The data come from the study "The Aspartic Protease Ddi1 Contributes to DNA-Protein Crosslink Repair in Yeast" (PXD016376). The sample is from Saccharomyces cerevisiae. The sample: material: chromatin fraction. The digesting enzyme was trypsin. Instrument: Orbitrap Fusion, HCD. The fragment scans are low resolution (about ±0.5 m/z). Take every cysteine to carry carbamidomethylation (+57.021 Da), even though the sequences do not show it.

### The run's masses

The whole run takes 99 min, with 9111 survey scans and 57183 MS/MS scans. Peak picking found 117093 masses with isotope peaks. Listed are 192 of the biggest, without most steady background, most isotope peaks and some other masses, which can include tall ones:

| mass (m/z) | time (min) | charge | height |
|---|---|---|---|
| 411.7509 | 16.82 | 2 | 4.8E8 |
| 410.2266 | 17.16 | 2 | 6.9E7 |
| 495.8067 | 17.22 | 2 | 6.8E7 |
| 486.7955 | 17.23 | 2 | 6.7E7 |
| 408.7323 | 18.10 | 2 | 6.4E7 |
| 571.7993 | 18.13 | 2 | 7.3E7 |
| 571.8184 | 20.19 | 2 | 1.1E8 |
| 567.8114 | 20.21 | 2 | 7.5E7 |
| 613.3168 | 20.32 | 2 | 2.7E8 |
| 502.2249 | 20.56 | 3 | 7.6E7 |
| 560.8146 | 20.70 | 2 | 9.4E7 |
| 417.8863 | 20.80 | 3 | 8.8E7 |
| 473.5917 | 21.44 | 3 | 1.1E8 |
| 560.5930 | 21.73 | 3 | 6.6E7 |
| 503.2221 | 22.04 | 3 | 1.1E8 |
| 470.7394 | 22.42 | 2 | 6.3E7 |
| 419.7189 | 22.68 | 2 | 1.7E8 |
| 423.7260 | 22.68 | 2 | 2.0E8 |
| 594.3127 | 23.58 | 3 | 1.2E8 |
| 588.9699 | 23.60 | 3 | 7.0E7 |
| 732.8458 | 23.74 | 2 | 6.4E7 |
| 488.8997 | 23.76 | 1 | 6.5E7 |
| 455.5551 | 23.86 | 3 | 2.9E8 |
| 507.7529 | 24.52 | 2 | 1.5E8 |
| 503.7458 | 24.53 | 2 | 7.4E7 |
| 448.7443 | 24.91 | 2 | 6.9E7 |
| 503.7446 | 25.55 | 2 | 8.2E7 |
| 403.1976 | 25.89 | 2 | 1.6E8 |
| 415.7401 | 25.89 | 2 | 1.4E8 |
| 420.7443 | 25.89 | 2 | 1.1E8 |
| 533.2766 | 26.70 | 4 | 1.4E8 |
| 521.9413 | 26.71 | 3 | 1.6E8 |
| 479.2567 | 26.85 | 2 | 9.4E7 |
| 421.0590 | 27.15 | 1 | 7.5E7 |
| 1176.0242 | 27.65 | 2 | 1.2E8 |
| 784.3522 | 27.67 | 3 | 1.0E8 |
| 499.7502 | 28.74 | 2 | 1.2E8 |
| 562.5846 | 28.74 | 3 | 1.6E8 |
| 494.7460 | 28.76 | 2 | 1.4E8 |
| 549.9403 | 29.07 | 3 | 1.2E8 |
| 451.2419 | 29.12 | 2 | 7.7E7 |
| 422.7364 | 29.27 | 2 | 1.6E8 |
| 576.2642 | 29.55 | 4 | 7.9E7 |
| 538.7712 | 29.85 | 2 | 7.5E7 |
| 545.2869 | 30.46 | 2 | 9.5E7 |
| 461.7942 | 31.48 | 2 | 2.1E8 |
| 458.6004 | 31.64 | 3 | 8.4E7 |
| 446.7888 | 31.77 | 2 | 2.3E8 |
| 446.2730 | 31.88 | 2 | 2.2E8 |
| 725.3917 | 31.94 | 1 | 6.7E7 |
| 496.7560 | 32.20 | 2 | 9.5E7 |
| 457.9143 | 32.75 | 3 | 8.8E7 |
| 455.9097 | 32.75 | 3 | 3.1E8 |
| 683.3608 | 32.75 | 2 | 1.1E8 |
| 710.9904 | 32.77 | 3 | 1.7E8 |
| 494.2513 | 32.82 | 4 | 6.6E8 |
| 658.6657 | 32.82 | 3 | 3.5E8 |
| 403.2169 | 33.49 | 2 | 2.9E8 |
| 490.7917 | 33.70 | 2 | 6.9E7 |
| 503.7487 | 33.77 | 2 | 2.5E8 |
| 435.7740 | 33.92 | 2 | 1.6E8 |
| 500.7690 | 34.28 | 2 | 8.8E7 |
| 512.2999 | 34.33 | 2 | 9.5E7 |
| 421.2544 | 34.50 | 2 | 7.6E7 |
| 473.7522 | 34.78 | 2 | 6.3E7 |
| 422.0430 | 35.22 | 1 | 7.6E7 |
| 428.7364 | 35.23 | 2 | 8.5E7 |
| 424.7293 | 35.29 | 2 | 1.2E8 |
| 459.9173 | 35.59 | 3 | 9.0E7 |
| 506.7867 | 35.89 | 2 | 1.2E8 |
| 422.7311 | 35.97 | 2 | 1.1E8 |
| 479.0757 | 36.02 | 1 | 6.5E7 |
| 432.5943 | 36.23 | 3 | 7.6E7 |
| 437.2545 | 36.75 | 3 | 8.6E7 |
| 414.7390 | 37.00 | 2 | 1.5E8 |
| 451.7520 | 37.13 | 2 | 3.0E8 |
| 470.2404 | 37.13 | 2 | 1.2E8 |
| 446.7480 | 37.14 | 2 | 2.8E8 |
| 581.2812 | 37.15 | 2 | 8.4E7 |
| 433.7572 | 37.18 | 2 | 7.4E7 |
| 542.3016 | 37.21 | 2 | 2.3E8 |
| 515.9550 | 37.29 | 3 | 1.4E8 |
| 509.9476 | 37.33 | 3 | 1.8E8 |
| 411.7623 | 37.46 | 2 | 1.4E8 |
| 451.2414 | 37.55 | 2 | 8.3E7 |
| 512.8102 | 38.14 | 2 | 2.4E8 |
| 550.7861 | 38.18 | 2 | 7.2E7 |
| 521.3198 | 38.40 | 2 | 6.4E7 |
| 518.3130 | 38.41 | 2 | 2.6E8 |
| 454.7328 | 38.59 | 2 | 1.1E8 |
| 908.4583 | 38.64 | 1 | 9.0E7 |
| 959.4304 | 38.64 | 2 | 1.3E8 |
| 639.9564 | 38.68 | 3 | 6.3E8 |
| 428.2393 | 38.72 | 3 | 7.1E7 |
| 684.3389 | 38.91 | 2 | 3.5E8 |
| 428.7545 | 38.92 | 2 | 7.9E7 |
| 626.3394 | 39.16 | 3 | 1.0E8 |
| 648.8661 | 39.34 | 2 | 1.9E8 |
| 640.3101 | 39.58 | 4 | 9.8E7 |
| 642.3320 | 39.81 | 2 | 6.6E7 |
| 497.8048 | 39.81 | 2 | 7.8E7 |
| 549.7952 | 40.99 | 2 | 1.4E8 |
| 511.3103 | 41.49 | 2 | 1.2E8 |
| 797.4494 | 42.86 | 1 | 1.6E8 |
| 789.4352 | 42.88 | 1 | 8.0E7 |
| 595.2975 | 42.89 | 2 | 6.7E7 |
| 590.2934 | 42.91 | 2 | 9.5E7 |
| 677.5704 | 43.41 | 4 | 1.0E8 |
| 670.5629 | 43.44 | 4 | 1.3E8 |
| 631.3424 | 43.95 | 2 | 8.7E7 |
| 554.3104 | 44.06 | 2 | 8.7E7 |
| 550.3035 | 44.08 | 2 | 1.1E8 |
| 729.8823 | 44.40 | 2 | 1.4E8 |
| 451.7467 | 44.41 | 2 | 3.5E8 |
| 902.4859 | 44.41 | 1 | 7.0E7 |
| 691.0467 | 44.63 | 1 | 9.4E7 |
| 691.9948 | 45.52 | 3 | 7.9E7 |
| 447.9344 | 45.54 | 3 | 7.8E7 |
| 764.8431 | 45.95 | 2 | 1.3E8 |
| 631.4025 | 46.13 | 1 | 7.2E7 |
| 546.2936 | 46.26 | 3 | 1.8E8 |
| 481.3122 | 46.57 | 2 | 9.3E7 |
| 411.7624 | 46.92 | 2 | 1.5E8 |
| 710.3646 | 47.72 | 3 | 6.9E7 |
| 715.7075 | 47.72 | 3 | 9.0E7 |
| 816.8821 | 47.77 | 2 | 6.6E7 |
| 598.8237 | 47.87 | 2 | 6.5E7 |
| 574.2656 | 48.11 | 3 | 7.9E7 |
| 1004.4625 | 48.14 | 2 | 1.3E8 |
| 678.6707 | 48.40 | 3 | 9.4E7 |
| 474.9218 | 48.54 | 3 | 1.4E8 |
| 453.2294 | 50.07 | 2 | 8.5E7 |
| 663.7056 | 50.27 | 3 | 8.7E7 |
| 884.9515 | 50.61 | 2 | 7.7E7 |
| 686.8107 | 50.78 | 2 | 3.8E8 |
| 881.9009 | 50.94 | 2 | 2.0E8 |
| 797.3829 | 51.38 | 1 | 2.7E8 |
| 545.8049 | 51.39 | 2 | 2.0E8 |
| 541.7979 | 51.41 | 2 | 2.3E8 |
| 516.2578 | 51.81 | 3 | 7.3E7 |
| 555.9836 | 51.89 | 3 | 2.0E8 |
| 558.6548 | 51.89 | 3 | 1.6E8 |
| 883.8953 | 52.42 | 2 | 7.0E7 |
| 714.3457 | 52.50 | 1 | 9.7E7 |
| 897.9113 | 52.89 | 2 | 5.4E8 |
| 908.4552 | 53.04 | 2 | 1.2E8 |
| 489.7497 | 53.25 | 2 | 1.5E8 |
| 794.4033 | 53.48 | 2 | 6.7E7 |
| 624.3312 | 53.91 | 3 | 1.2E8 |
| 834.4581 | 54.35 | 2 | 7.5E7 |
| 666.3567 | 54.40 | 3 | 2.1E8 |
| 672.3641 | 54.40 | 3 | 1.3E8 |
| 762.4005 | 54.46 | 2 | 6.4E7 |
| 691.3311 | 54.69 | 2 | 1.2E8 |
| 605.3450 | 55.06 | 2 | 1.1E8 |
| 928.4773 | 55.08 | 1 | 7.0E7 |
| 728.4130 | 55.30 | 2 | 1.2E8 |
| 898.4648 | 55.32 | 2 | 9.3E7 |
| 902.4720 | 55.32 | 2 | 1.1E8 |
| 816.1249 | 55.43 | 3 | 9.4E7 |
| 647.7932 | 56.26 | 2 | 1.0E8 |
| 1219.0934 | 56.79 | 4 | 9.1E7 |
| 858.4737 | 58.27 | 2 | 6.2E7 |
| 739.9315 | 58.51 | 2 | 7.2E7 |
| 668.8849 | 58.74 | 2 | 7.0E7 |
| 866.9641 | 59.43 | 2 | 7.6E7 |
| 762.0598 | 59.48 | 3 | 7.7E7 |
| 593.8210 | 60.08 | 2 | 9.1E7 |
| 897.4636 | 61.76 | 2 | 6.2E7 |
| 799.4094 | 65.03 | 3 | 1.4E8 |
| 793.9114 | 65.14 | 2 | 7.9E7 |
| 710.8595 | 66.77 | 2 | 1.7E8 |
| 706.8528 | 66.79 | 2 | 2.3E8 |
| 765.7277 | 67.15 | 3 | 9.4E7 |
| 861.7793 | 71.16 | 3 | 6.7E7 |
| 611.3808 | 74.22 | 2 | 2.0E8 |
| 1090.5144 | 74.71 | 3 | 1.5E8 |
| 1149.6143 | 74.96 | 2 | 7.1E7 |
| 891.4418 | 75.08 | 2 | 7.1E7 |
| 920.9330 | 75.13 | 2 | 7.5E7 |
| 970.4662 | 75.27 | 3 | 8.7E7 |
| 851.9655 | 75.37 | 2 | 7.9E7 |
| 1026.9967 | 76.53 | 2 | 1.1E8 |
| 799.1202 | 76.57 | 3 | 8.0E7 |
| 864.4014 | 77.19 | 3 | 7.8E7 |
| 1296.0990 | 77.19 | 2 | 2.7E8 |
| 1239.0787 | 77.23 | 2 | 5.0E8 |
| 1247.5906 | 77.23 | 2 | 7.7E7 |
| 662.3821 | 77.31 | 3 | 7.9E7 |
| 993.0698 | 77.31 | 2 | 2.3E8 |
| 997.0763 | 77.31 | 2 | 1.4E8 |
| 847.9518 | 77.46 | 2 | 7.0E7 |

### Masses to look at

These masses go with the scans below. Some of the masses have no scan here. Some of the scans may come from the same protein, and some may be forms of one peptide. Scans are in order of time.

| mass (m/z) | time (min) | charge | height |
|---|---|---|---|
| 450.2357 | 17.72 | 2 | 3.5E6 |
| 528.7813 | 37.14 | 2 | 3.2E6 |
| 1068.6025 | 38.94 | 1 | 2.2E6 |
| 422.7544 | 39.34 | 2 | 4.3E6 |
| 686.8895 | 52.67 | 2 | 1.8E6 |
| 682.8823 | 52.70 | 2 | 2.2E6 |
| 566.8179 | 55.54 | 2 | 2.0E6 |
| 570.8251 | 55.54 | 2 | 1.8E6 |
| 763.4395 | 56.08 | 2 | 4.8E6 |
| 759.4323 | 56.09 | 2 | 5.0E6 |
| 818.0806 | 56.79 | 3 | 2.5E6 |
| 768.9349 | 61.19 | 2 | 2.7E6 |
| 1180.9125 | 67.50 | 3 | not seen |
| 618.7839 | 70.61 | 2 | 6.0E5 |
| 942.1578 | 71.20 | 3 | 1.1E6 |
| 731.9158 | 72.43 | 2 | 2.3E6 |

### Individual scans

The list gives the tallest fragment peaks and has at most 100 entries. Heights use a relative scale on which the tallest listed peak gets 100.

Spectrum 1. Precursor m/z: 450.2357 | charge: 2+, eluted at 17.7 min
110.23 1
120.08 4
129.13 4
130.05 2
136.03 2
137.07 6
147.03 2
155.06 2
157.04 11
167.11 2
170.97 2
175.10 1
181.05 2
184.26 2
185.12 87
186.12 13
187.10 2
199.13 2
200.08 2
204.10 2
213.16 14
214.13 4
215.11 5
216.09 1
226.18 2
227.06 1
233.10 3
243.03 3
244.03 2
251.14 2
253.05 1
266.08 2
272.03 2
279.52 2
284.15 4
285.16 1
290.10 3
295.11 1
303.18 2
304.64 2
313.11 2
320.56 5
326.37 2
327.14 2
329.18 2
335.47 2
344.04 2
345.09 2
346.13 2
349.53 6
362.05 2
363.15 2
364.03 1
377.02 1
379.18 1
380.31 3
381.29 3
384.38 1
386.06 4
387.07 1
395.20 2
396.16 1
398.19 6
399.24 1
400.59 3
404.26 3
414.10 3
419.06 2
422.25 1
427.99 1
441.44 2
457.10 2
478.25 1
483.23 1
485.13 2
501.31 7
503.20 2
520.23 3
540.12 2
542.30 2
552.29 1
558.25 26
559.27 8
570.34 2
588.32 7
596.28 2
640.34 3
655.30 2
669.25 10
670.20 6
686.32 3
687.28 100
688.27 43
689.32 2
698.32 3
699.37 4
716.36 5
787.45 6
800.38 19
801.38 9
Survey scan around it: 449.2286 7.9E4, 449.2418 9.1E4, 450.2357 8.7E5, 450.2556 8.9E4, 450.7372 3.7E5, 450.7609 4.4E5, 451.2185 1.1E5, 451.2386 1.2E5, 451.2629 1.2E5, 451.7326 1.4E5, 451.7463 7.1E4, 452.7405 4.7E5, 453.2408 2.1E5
Rank 1: VIECNVR[+10.0083]
Confidence: very high, 99%
From: Multifunctional protein URA2 (URA2, P07259)
Assigned peaks:
mz,ion
687.28,y(5)
185.12,y(1) or a(2)
688.27,y(5) isotope
558.25,y(4)
800.38,y(6)
213.16,b(2)
669.25,y(5)-H2O
801.38,y(6) isotope
559.27,y(4) isotope
398.19,y(3)
284.15,y(2)
380.31,y(3)-H2O
698.32,b(6)-NH3
167.11,y(1)-H2O
399.24,y(3) isotope

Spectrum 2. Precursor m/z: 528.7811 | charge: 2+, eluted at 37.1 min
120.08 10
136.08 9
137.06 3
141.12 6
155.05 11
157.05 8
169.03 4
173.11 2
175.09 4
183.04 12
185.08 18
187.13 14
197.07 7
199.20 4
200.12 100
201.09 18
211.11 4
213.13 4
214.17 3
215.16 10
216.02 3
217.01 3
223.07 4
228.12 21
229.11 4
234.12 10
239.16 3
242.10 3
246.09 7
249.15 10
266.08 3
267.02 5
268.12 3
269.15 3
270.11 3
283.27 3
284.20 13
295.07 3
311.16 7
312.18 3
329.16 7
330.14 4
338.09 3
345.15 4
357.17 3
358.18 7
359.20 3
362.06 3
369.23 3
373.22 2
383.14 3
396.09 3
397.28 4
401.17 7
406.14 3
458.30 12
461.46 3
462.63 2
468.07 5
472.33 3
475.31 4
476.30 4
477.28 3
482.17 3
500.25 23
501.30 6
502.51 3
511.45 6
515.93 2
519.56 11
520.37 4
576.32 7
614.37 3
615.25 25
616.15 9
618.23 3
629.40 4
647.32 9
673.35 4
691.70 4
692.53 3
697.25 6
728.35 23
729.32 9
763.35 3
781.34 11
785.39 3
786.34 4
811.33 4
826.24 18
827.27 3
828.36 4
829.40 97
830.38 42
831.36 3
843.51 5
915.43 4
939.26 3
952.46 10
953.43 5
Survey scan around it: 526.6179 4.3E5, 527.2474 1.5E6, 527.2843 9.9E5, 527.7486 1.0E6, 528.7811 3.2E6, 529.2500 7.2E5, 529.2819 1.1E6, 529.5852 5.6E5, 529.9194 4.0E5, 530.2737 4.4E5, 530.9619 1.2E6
Rank 1: NITLDVSER[+10.0083]
Confidence: very high, 99%
From: Multifunctional protein URA2 (URA2, P07259)
Assigned peaks:
mz,ion
200.12,a(2)
829.40,y(7)
830.38,y(7) isotope
615.25,y(5)
500.25,y(4)
728.35,y(6)
228.12,b(2)
185.08,y(1)
519.56,precursor-H2O++
616.15,y(5) isotope
729.32,y(6) isotope
311.16,b(3)-H2O
329.16,b(3)
401.17,y(3)
501.30,y(4) isotope
211.11,b(2)-NH3
383.14,y(3)-H2O

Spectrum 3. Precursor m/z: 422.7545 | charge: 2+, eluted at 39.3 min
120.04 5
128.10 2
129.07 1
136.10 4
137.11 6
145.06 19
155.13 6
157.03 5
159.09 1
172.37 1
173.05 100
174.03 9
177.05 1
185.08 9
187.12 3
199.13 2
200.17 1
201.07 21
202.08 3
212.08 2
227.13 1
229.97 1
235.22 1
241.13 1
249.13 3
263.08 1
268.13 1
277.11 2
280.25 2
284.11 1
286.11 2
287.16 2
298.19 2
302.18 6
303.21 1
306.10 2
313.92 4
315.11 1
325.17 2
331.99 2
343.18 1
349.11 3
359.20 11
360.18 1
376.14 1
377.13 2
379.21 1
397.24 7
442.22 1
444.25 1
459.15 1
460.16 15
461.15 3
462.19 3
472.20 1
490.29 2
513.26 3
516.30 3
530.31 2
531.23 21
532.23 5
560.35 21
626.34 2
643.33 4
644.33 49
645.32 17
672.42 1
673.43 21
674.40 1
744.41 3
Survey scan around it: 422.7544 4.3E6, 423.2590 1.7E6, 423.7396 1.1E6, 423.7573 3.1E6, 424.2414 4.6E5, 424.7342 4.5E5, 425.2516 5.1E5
Rank 1: SLLATGFK[+8.0142]
Confidence: very high, 99%
From: Multifunctional protein URA2 (URA2, P07259)
Assigned peaks:
mz,ion
173.05,a(2)
644.33,y(6)
201.07,b(2)
531.23,y(5)
645.32,y(6) isotope
460.16,y(4)
359.20,y(3)
155.13,y(1)
302.18,y(2)
137.11,y(1)-H2O
120.04,immonium F
532.23,y(5) isotope
461.15,y(4) isotope
513.26,y(5)-H2O
626.34,y(6)-H2O
286.11,a(3)
360.18,y(3) isotope

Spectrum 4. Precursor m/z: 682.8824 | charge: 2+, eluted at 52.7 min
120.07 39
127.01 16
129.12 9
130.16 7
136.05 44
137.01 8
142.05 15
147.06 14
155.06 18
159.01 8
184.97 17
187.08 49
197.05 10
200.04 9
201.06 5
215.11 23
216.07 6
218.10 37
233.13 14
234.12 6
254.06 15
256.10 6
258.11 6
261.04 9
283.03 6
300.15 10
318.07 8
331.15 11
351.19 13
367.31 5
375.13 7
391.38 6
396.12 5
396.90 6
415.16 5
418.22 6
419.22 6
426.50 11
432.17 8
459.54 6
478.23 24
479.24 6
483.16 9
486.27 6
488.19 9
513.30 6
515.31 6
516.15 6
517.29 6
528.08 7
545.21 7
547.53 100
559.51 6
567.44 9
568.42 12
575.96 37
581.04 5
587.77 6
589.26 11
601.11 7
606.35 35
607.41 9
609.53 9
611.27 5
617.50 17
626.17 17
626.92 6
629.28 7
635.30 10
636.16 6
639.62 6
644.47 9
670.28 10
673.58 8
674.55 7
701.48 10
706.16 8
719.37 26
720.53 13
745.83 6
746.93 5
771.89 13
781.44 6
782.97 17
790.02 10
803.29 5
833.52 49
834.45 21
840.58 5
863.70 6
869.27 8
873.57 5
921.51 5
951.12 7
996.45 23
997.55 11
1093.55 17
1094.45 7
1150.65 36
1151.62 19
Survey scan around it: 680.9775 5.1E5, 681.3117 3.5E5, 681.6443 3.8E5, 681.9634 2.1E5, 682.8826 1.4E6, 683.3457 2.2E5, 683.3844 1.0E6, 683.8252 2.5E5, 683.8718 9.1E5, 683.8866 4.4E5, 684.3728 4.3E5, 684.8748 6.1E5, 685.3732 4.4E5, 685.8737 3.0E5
Rank 1: ITGPYNIQFIAK
Confidence: very high, 99%
From: Multifunctional protein URA2 (URA2, P07259)
Assigned peaks:
mz,ion
547.53,y(9)++
833.52,y(7)
187.08,a(2)
136.05,immonium Y
120.07,immonium F
575.96,y(10)++
218.10,y(2)
1150.65,y(10)
606.35,y(5)
719.37,y(6)
478.23,y(4)
215.11,b(2)
996.45,y(8)
834.45,y(7) isotope
1151.62,y(10) isotope
1093.55,y(9)
254.06,b(3)-H2O
147.06,y(1)
720.53,y(6) isotope
351.19,b(4)-H2O
331.15,y(3)
997.55,y(8) isotope
589.26,y(5)-NH3
197.05,b(2)-H2O
129.12,y(1)-H2O
607.41,y(5) isotope
200.04,y(2)-H2O
1094.45,y(9) isotope
629.28,b(6)-NH3
479.24,y(4) isotope

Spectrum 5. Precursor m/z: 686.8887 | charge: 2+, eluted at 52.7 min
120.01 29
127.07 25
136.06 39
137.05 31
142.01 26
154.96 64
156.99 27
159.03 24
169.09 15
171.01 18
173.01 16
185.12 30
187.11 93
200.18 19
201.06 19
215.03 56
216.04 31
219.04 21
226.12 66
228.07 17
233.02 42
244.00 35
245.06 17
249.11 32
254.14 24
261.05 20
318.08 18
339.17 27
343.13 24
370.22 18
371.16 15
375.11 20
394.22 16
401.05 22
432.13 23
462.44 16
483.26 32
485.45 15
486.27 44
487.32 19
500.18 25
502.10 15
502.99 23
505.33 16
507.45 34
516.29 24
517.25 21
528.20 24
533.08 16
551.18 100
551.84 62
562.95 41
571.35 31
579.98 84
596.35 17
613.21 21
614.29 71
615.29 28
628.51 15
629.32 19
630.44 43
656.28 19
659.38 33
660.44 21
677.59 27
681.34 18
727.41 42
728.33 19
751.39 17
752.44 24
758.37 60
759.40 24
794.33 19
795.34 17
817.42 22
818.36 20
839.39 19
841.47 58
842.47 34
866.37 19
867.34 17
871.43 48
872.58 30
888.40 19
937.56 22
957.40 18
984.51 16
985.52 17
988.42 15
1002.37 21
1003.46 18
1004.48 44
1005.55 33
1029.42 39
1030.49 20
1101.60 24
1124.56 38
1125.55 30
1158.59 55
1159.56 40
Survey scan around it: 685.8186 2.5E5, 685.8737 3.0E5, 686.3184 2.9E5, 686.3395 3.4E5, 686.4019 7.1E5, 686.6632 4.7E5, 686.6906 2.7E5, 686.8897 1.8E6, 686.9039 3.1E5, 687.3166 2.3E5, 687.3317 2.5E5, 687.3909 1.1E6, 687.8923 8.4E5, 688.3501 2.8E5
Against scan 4, this peptide measures about 8.01 Da heavier. Recurring here: scan 4's b(2). Shifted by that mass: scan 4's y(1) to 154.96, y(2) to 226.12, y(3) to 339.17, y(4) to 486.27, y(5) to 614.29.
Rank 1: ITGPYNIQFIAK[+8.0142]
Confidence: very high, 99%
From: Multifunctional protein URA2 (URA2, P07259)
Assigned peaks:
mz,ion
551.18,y(9)++
187.11,a(2)
579.98,y(10)++
614.29,y(5)
226.12,y(2)
154.96,y(1)
841.47,y(7)
215.03,b(2)
1158.59,y(10)
1004.48,y(8)
486.27,y(4)
630.44,y(11)++
727.41,y(6)
1159.56,y(10) isotope
136.06,immonium Y
244.00,a(3)
842.47,y(7) isotope
1005.55,y(8) isotope
120.01,immonium F
615.29,y(5) isotope
339.17,y(3)
254.14,b(3)-H2O
1101.60,y(9)
487.32,y(4) isotope
728.33,y(6) isotope
596.35,y(5)-H2O

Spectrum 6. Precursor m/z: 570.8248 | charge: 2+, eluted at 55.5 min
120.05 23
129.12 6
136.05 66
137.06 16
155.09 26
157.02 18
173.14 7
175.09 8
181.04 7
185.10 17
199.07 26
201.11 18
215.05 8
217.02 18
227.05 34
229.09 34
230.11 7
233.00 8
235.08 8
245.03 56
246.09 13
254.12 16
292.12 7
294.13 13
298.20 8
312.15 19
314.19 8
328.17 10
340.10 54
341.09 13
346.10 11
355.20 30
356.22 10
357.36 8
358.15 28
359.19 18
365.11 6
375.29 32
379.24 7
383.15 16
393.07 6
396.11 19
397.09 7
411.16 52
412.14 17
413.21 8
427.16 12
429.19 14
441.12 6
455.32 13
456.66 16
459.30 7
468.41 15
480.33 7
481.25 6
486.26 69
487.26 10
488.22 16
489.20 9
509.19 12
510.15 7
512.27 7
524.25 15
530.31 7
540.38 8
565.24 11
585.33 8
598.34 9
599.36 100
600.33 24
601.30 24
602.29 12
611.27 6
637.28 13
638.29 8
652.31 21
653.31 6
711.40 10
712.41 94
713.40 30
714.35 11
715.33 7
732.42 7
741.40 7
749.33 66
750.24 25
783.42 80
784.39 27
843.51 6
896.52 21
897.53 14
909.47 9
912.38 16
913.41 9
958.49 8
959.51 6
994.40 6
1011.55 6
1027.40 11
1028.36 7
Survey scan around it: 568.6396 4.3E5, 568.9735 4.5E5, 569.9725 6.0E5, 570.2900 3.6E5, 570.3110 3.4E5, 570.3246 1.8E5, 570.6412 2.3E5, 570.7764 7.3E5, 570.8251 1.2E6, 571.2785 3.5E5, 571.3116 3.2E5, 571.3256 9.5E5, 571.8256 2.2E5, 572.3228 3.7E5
Rank 1: EDLALIMTVK[+8.0142]
Confidence: very high, 99%
From: Multifunctional protein URA2 (URA2, P07259)
Assigned peaks:
mz,ion
599.36,y(5)
712.41,y(6)
783.42,y(7)
486.26,y(4)
245.03,b(2)
340.10,b(3)-H2O
411.16,b(4)-H2O
227.05,b(2)-H2O
713.40,y(6) isotope
355.20,y(3)
358.15,b(3)
784.39,y(7) isotope
155.09,y(1)
600.33,y(5) isotope
896.52,y(8)
217.02,a(2)
412.14,b(4)-H2O isotope
254.12,y(2)
524.25,b(5)-H2O
429.19,b(4)
897.53,y(8) isotope
637.28,b(6)-H2O
356.22,y(3) isotope
487.26,y(4) isotope
958.49,a(9)
1011.55,y(9)

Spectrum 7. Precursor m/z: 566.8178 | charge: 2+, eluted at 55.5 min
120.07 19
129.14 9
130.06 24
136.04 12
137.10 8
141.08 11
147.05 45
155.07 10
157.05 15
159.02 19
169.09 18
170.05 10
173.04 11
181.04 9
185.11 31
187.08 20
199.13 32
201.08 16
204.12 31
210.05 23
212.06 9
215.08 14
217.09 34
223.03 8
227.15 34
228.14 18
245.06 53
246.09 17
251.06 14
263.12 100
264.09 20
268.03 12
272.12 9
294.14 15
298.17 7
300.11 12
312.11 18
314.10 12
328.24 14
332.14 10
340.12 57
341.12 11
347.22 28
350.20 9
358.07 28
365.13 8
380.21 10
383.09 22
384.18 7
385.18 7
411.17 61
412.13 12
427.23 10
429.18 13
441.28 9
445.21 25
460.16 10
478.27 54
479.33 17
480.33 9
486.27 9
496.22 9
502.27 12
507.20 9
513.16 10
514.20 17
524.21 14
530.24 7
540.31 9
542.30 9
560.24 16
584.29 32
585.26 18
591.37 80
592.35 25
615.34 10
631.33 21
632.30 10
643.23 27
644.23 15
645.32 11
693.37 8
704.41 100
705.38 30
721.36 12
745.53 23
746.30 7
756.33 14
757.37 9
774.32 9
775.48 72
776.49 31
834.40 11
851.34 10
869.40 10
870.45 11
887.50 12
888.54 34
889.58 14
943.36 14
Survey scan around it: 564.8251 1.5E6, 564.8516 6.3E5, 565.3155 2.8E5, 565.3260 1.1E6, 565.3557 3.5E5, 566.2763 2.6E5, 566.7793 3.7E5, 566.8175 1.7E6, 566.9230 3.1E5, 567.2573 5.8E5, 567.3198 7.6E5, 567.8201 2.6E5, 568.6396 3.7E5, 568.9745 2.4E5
Against scan 6, this peptide measures about 8.01 Da lighter. The peaks in common include that scan's b(2), b(3) and b(4). Moved by the same mass: that scan's y(1) to 147.05, y(3) to 347.22, y(4) to 478.27, y(5) to 591.37, y(6) to 704.41.
Rank 1: EDLALIMTVK
Confidence: very high, 99%
From: Multifunctional protein URA2 (URA2, P07259)
Assigned peaks:
mz,ion
704.41,y(6)
591.37,y(5)
775.48,y(7)
411.17,b(4)-H2O
340.12,b(3)-H2O
478.27,y(4)
245.06,b(2)
147.05,y(1)
217.09,a(2)
888.54,y(8)
776.49,y(7) isotope
705.38,y(6) isotope
347.22,y(3)
358.07,b(3)
592.35,y(5) isotope
130.06,y(1)-NH3
479.33,y(4) isotope
524.21,b(5)-H2O
889.58,y(8) isotope
429.18,b(4)
887.50,b(8)
412.13,b(4)-H2O isotope
869.40,b(8)-H2O
542.30,b(5)

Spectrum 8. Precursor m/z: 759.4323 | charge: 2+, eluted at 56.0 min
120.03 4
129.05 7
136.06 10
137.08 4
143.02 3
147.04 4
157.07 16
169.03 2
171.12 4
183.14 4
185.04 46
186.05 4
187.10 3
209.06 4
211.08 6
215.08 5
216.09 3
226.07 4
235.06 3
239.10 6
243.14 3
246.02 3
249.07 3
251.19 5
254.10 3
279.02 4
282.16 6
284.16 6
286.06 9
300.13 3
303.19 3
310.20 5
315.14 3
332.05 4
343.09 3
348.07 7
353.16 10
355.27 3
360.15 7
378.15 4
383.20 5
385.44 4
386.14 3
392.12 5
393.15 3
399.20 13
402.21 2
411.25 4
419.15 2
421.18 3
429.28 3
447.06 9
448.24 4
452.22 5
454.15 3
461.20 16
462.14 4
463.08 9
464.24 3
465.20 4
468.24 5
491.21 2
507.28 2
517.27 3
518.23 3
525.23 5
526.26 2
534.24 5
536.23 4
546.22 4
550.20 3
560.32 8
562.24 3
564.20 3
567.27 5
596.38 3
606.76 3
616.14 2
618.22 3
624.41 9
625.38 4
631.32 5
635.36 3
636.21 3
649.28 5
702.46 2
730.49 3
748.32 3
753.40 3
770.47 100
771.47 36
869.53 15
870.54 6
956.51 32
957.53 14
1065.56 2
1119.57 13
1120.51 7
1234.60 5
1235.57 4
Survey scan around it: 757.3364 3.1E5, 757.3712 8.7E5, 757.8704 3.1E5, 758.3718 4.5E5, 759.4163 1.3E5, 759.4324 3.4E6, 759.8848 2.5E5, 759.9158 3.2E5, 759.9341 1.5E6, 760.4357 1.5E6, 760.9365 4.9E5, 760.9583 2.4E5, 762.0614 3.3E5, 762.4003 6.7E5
Rank 1: LAVDYSVPLVTNVK
Confidence: very high, 99%
From: Multifunctional protein URA2 (URA2, P07259)
Assigned peaks:
mz,ion
770.47,y(7)
185.04,b(2)
771.47,y(7) isotope
956.51,y(9)
461.20,y(4)
157.07,a(2)
869.53,y(8)
957.53,y(9) isotope
399.20,b(4)
1119.57,y(10)
136.06,immonium Y
560.32,y(5)
360.15,y(3)
1120.51,y(10) isotope
129.05,y(1)-H2O
284.16,b(3)
870.54,y(8) isotope
534.24,a(5)
631.32,b(6)-H2O
649.28,b(6)
1234.60,y(11)
1235.57,y(11) isotope
147.04,y(1)
462.14,y(4) isotope
753.40,y(7)-NH3
748.32,b(7)
562.24,b(5)

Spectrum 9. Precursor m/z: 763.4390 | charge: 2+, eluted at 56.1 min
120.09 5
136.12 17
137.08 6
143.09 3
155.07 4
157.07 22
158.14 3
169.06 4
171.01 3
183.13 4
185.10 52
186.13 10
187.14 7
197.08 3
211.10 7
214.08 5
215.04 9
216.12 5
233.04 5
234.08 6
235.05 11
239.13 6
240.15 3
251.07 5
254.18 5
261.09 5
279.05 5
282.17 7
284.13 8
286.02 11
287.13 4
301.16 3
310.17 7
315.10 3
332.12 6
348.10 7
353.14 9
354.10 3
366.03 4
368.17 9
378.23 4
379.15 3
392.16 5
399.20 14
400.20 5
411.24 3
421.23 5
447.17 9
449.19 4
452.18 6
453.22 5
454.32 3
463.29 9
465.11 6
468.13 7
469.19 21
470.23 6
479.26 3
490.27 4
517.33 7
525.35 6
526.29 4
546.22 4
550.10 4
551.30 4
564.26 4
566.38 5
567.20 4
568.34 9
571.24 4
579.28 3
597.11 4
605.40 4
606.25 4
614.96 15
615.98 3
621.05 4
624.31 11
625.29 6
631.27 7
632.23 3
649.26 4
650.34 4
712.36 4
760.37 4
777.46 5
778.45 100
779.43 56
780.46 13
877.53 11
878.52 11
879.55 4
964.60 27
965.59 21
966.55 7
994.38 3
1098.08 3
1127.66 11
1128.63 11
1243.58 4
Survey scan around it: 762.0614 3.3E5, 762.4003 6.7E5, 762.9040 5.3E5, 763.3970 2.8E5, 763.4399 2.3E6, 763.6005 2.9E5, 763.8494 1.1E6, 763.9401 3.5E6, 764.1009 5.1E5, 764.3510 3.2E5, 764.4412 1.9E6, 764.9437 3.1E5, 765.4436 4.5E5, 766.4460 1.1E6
Compared with scan 8, the neutral mass is about 8.01 Da heavier. Shared peaks include that scan's b(2), b(3), b(4) and b(6). Shifted by that mass: scan 8's y(1) to 155.07, y(3) to 368.17, y(4) to 469.19, y(5) to 568.34, y(7) to 778.45.
Rank 1: LAVDYSVPLVTNVK[+8.0142]
Confidence: very high, 99%
From: Multifunctional protein URA2 (URA2, P07259)
Assigned peaks:
mz,ion
778.45,y(7)
779.43,y(7) isotope
185.10,b(2)
964.60,y(9)
157.07,a(2)
469.19,y(4)
965.59,y(9) isotope
136.12,immonium Y
399.20,b(4)
1127.66,y(10)
877.53,y(8)
368.17,y(3)
568.34,y(5)
284.13,b(3)
631.27,b(6)-H2O
452.18,y(4)-NH3
470.23,y(4) isotope
254.18,y(2)
551.30,y(5)-NH3
760.37,y(7)-H2O
155.07,y(1)
649.26,b(6)
632.23,b(6)-H2O isotope

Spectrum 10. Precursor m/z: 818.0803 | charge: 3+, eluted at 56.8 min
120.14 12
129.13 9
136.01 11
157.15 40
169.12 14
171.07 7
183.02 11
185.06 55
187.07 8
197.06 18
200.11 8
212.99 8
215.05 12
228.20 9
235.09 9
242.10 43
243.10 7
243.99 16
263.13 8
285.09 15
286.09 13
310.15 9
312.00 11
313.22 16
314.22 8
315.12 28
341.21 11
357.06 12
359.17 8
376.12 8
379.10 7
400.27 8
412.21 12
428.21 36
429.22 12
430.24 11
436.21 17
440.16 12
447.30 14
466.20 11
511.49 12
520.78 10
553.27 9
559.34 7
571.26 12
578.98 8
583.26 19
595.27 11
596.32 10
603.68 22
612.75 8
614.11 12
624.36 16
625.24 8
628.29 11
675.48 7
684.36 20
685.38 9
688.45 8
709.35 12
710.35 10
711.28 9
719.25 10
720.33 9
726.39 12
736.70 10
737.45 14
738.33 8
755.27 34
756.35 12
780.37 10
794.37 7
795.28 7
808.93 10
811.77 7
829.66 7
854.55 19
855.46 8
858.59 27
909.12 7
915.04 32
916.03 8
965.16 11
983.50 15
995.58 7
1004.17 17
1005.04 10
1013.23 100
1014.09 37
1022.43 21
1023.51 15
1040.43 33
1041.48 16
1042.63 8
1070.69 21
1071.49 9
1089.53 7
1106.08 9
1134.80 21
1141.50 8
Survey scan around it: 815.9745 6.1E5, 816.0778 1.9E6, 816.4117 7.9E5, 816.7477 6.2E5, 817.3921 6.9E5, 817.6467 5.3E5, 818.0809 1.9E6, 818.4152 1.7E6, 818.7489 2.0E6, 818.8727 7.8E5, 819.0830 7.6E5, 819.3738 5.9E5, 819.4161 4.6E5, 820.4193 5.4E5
Rank 1: LAGADPVLGVEMASTGEVATFGHSK[+8.0142]
Confidence: very high, 99%
From: Multifunctional protein URA2 (URA2, P07259)
Assigned peaks:
mz,ion
1013.23,y(20)++
185.06,b(2)
242.10,y(2) or b(3)
157.15,a(2)
428.21,b(5)
755.27,y(7)
1040.43,y(10)
915.04,y(18)++
858.59,y(17)++
1070.69,y(21)++
1022.43,b(11) or y(10)-H2O
1134.80,y(23)++
684.36,y(6)
583.26,y(5)
854.55,y(8)
436.21,y(4)
1041.48,y(10) isotope
624.36,b(7)
313.22,b(4)
983.50,y(9)
737.45,b(8)
571.26,y(11)++
429.22,b(5) isotope
120.14,immonium F
709.35,a(8)
756.35,y(7) isotope
780.37,y(15)++ or y(24)+++
520.78,y(10)++ or y(15)+++
685.38,y(6) isotope
1106.08,y(22)++ or b(23)++
625.24,b(7) isotope
855.46,y(8) isotope
1141.50,y(11)
612.75,b(13)++
263.13,b(6)++
379.10,y(3)
794.37,b(9)

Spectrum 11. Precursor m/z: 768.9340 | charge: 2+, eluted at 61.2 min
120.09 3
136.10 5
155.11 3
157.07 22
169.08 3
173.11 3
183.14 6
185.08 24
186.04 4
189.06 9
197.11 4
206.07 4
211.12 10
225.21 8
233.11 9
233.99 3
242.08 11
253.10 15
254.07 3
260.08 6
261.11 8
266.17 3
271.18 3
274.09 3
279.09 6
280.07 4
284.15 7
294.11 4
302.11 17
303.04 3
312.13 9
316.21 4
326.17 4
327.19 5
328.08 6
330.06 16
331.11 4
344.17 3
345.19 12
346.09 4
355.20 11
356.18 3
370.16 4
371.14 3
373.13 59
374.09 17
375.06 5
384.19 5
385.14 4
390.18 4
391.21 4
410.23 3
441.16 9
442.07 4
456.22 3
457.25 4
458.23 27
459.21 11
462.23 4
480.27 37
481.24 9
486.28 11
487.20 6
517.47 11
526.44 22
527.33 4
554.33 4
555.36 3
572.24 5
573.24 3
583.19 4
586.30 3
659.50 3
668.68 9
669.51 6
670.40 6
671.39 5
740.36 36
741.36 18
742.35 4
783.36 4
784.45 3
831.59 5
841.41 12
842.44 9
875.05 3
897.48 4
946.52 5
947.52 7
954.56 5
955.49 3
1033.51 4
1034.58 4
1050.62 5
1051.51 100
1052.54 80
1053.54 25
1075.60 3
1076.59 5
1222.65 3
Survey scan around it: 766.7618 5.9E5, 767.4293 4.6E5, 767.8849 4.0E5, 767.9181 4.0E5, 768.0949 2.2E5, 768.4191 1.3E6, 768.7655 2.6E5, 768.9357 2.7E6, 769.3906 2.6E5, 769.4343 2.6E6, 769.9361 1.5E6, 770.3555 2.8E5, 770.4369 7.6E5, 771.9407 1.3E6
Rank 1: AIMGLPLTPYPVEK[+8.0142]
Confidence: very high, 99%
From: Multifunctional protein URA2 (URA2, P07259)
Assigned peaks:
mz,ion
1051.51,y(9)
1052.54,y(9) isotope
373.13,b(4)
480.27,y(4)
740.36,y(6)
458.23,a(5)
185.08,b(2)
526.44,y(9)++
157.07,a(2)
741.36,y(6) isotope
374.09,b(4) isotope
345.19,a(4)
841.41,y(7)
517.47,y(9)-H2O++
486.28,b(5)
355.20,b(4)-H2O
481.24,y(4) isotope
284.15,y(2)
136.10,immonium Y
954.56,y(8)
316.21,b(3)
1033.51,y(9)-H2O
462.23,y(4)-H2O
583.19,b(6)
356.18,b(4)-H2O isotope
955.49,y(8) isotope
266.17,y(2)-H2O
155.11,y(1)

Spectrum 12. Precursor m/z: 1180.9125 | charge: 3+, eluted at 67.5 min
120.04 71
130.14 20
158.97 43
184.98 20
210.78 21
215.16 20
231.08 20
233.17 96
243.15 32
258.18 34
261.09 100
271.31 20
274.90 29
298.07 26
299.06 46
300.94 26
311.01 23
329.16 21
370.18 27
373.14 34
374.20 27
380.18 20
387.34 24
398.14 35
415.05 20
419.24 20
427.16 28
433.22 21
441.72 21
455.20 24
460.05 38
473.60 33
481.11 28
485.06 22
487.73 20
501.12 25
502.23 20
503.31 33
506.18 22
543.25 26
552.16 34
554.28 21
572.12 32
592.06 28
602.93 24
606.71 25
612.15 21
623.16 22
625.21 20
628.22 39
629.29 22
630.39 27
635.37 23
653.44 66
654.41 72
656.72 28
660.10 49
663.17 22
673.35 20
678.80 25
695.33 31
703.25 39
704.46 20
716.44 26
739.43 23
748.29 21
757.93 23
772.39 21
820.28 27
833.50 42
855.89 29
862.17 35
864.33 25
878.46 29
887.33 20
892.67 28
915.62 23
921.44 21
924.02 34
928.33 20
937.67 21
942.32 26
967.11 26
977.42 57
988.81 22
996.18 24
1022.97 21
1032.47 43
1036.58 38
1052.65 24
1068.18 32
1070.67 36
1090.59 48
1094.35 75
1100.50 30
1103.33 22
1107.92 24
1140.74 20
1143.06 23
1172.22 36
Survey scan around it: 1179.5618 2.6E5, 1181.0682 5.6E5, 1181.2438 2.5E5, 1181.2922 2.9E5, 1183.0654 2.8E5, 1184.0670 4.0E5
Rank 1: LFATSGTADFLSEHGIAVQYLEVLNKDDDDQK isolated at M+1
Confidence: moderate, 80%
From: Multifunctional protein URA2 (URA2, P07259), if the peptide is right
Assigned peaks:
mz,ion
261.09,b(2)
233.17,a(2)
120.04,immonium F
977.42,y(8)
1090.59,y(9)
1032.47,y(18)++
1036.58,y(28)+++
862.17,y(14)++
243.15,b(2)-H2O
1100.50,y(19)++
864.33,b(9)
739.43,b(14)++
433.22,b(4)
130.14,y(1)-NH3

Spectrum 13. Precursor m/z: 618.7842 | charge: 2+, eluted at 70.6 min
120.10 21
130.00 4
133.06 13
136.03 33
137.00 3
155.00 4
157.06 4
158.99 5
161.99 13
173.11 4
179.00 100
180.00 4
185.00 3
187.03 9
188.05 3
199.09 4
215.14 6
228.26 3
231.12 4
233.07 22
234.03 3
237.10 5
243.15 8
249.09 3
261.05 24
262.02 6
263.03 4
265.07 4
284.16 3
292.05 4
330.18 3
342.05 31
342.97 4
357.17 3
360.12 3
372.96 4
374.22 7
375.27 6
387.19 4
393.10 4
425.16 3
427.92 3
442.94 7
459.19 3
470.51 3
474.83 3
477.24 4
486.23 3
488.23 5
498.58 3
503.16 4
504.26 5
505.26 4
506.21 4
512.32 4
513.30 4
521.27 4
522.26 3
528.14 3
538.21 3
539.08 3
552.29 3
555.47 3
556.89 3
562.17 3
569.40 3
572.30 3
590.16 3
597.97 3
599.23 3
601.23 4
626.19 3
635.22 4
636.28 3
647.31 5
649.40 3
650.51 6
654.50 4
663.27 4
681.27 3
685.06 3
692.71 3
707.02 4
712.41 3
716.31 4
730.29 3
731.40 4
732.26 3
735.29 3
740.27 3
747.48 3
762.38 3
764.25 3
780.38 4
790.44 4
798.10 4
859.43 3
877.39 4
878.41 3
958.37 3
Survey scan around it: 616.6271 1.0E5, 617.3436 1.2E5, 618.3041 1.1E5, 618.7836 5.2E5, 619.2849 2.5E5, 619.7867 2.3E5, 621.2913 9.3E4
Rank 1: LFLESGFTYC
Confidence: very high, 99%
From: Multifunctional protein URA2 (URA2, P07259)
Assigned peaks:
mz,ion
179.00,y(1)
136.03,immonium Y
342.05,y(2)
261.05,b(2)
233.07,a(2)
120.10,immonium F
161.99,y(1)-NH3
243.15,b(2)-H2O
374.22,b(3)
647.31,b(6)
503.16,b(4)
877.39,b(8)-H2O
590.16,y(4)
958.37,y(8)-H2O

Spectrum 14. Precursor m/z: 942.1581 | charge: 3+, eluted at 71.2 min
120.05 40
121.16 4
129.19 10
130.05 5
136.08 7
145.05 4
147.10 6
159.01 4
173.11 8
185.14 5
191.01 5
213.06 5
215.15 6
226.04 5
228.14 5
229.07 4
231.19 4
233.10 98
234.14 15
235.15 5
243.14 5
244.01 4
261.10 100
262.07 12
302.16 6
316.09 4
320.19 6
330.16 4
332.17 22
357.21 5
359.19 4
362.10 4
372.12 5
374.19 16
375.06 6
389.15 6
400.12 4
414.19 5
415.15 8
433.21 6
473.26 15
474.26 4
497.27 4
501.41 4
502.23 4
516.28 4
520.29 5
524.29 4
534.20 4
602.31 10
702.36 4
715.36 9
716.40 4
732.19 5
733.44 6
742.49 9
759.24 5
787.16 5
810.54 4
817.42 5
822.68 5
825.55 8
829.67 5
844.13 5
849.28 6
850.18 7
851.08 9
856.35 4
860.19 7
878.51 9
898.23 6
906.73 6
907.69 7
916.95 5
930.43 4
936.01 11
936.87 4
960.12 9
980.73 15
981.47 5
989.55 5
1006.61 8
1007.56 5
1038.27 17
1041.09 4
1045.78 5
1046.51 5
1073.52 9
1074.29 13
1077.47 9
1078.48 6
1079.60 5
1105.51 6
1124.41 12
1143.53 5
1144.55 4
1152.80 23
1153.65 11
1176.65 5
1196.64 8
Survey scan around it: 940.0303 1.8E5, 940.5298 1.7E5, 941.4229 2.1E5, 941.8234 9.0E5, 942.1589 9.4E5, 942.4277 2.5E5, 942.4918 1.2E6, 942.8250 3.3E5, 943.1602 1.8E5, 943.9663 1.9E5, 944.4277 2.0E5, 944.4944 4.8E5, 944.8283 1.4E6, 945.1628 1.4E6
Rank 1: LFATSGTADFLSEHGIAVQYLEVLNK isolated at M+1
Confidence: very high, 99%
From: Multifunctional protein URA2 (URA2, P07259)
Assigned peaks:
mz,ion
261.10,y(2) or b(2)
233.10,a(2)
120.05,immonium F
1152.80,y(21)++
332.17,b(3)
1038.27,y(18)++
374.19,y(3)
980.73,y(17)++
473.26,y(4)
1124.41,b(11) or y(20)++
936.01,precursor-H2O+++
602.31,y(5)
742.49,y(13)++
1073.52,y(19)++
878.51,y(7)
715.36,y(6)
415.15,b(4)-H2O
1006.61,y(8)
136.08,immonium Y
1105.51,y(9)
433.21,b(4)
147.10,y(1)
375.06,y(3) isotope
1176.65,y(10)
520.29,b(5)
357.21,y(3)-NH3
1007.56,y(8) isotope
474.26,y(4) isotope
716.40,y(6) isotope

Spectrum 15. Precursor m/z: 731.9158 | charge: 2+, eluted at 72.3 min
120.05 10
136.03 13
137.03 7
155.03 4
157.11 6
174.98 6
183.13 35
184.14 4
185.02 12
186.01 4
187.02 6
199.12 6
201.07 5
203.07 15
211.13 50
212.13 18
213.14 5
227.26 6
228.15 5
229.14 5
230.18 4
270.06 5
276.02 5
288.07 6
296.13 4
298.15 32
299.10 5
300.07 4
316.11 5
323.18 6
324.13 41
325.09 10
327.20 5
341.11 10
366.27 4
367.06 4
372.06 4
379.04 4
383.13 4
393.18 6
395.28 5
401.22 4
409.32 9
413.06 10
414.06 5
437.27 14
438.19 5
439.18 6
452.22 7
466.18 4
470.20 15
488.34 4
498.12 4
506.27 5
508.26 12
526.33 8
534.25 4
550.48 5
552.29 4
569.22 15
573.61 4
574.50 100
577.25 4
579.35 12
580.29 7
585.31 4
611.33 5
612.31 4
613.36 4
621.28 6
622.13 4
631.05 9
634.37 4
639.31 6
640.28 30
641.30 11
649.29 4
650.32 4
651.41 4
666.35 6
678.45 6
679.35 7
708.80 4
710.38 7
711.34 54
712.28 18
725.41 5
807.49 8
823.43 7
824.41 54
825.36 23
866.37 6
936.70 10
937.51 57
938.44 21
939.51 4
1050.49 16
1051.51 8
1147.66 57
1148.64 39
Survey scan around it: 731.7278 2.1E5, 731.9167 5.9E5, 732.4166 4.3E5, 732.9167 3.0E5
Rank 1: DSLPLLLAAVEEGK[+8.0142]
Confidence: very high, 99%
From: Multifunctional protein URA2 (URA2, P07259)
Assigned peaks:
mz,ion
574.50,y(11)++
937.51,y(9)
1147.66,y(11)
711.34,y(7)
824.41,y(8)
324.13,y(3)-NH3
1148.64,y(11) isotope
298.15,b(3)-H2O
640.28,y(6)
825.36,y(8) isotope
938.44,y(9) isotope
212.13,y(2)
712.28,y(7) isotope
1050.49,y(10)
569.22,y(5)
203.07,b(2)
470.20,y(4)
185.02,b(2)-H2O
508.26,b(5)-H2O
641.30,y(6) isotope
413.06,b(4) or y(8)++
341.11,y(3)
631.05,y(12)++
807.49,y(8)-NH3
526.33,b(5)
1051.51,y(10) isotope
823.43,b(8)
452.22,y(4)-H2O
323.18,y(3)-H2O
639.31,b(6)
288.07,a(3)
174.98,a(2)
621.28,b(6)-H2O
316.11,b(3)
611.33,a(6)
155.03,y(1)
552.29,y(5)-NH3

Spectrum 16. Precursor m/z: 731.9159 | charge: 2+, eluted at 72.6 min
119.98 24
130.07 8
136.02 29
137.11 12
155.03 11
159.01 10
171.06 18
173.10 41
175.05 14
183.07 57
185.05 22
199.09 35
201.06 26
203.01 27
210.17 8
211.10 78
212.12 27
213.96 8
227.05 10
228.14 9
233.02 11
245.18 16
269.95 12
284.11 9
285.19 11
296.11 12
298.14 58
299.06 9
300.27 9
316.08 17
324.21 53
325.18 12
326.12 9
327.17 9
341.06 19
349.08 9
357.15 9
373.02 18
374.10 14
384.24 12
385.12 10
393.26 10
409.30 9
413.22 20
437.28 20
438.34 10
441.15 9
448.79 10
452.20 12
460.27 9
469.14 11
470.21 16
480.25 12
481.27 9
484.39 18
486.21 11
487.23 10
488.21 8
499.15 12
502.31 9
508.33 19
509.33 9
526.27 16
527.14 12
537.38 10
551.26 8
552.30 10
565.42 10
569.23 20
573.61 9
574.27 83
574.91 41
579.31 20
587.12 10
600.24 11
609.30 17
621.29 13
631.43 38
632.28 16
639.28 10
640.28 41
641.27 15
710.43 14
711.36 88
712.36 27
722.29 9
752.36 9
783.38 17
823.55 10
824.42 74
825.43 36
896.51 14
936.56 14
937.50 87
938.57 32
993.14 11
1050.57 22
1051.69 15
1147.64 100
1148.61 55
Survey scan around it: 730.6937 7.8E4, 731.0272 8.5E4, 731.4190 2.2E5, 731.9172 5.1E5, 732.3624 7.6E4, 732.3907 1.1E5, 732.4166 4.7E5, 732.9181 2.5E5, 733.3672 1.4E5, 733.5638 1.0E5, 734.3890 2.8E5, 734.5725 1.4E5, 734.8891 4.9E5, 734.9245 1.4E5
Same precursor as scan 15 and at about the same time. The peaks in common include scan 15's y(5), y(6), y(7), y(8), y(9), y(10), y(11) and y(11)++.
Rank 1: DSLPLLLAAVEEGK[+8.0142]
Confidence: very high, 99%
From: Multifunctional protein URA2 (URA2, P07259)
Assigned peaks:
mz,ion
1147.64,y(11)
711.36,y(7)
937.50,y(9)
574.27,y(11)++
824.42,y(8)
298.14,b(3)-H2O
1148.61,y(11) isotope
640.28,y(6)
825.43,y(8) isotope
938.57,y(9) isotope
212.12,y(2)
203.01,b(2)
712.36,y(7) isotope
185.05,b(2)-H2O
1050.57,y(10)
413.22,b(4)
569.23,y(5)
508.33,b(5)-H2O
341.06,y(3)
316.08,b(3)
470.21,y(4)
526.27,b(5)
641.27,y(6) isotope
1051.69,y(10) isotope
175.05,a(2)
621.29,b(6)-H2O
452.20,y(4)-H2O
155.03,y(1)
639.28,b(6)
823.55,b(8)
752.36,b(7)
551.26,y(5)-H2O

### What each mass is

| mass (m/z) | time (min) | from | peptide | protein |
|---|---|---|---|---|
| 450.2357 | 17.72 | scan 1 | VIECNVR[+10.0083] | URA2 |
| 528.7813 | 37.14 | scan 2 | NITLDVSER[+10.0083] | URA2 |
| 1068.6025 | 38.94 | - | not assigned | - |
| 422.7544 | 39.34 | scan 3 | SLLATGFK[+8.0142] | URA2 |
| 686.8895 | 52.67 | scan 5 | ITGPYNIQFIAK[+8.0142] | URA2 |
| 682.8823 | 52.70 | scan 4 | ITGPYNIQFIAK | URA2 |
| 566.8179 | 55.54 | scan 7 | EDLALIMTVK | URA2 |
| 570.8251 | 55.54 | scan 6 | EDLALIMTVK[+8.0142] | URA2 |
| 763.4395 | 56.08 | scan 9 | LAVDYSVPLVTNVK[+8.0142] | URA2 |
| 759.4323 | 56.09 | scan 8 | LAVDYSVPLVTNVK | URA2 |
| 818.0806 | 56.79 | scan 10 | LAGADPVLGVEMASTGEVATFGHSK[+8.0142] | URA2 |
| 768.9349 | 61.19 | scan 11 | AIMGLPLTPYPVEK[+8.0142] | URA2 |
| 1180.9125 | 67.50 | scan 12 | LFATSGTADFLSEHGIAVQYLEVLNKDDDDQK isolated at M+1 (uncertain) | URA2, if the peptide is right |
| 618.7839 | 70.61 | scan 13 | LFLESGFTYC | URA2 |
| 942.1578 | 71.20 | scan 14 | LFATSGTADFLSEHGIAVQYLEVLNK isolated at M+1 | URA2 |
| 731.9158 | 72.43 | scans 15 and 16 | DSLPLLLAAVEEGK[+8.0142] | URA2 |

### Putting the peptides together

- Scans 1, 2, 3, 4, 5, 6, 7, 8, 9, 10, 11, 13, 14, 15 and 16: 11 peptides of Multifunctional protein URA2 (URA2, P07259). These scans cover residues 1242-1253, 1259-1265, 1288-1301, 1319-1343, 1350-1357, 1390-1415, 1463-1476, 1488-1496, 1536-1545, 1661-1670 and 1742-1755 of its 2214 residues. Scan 12 may belong here too.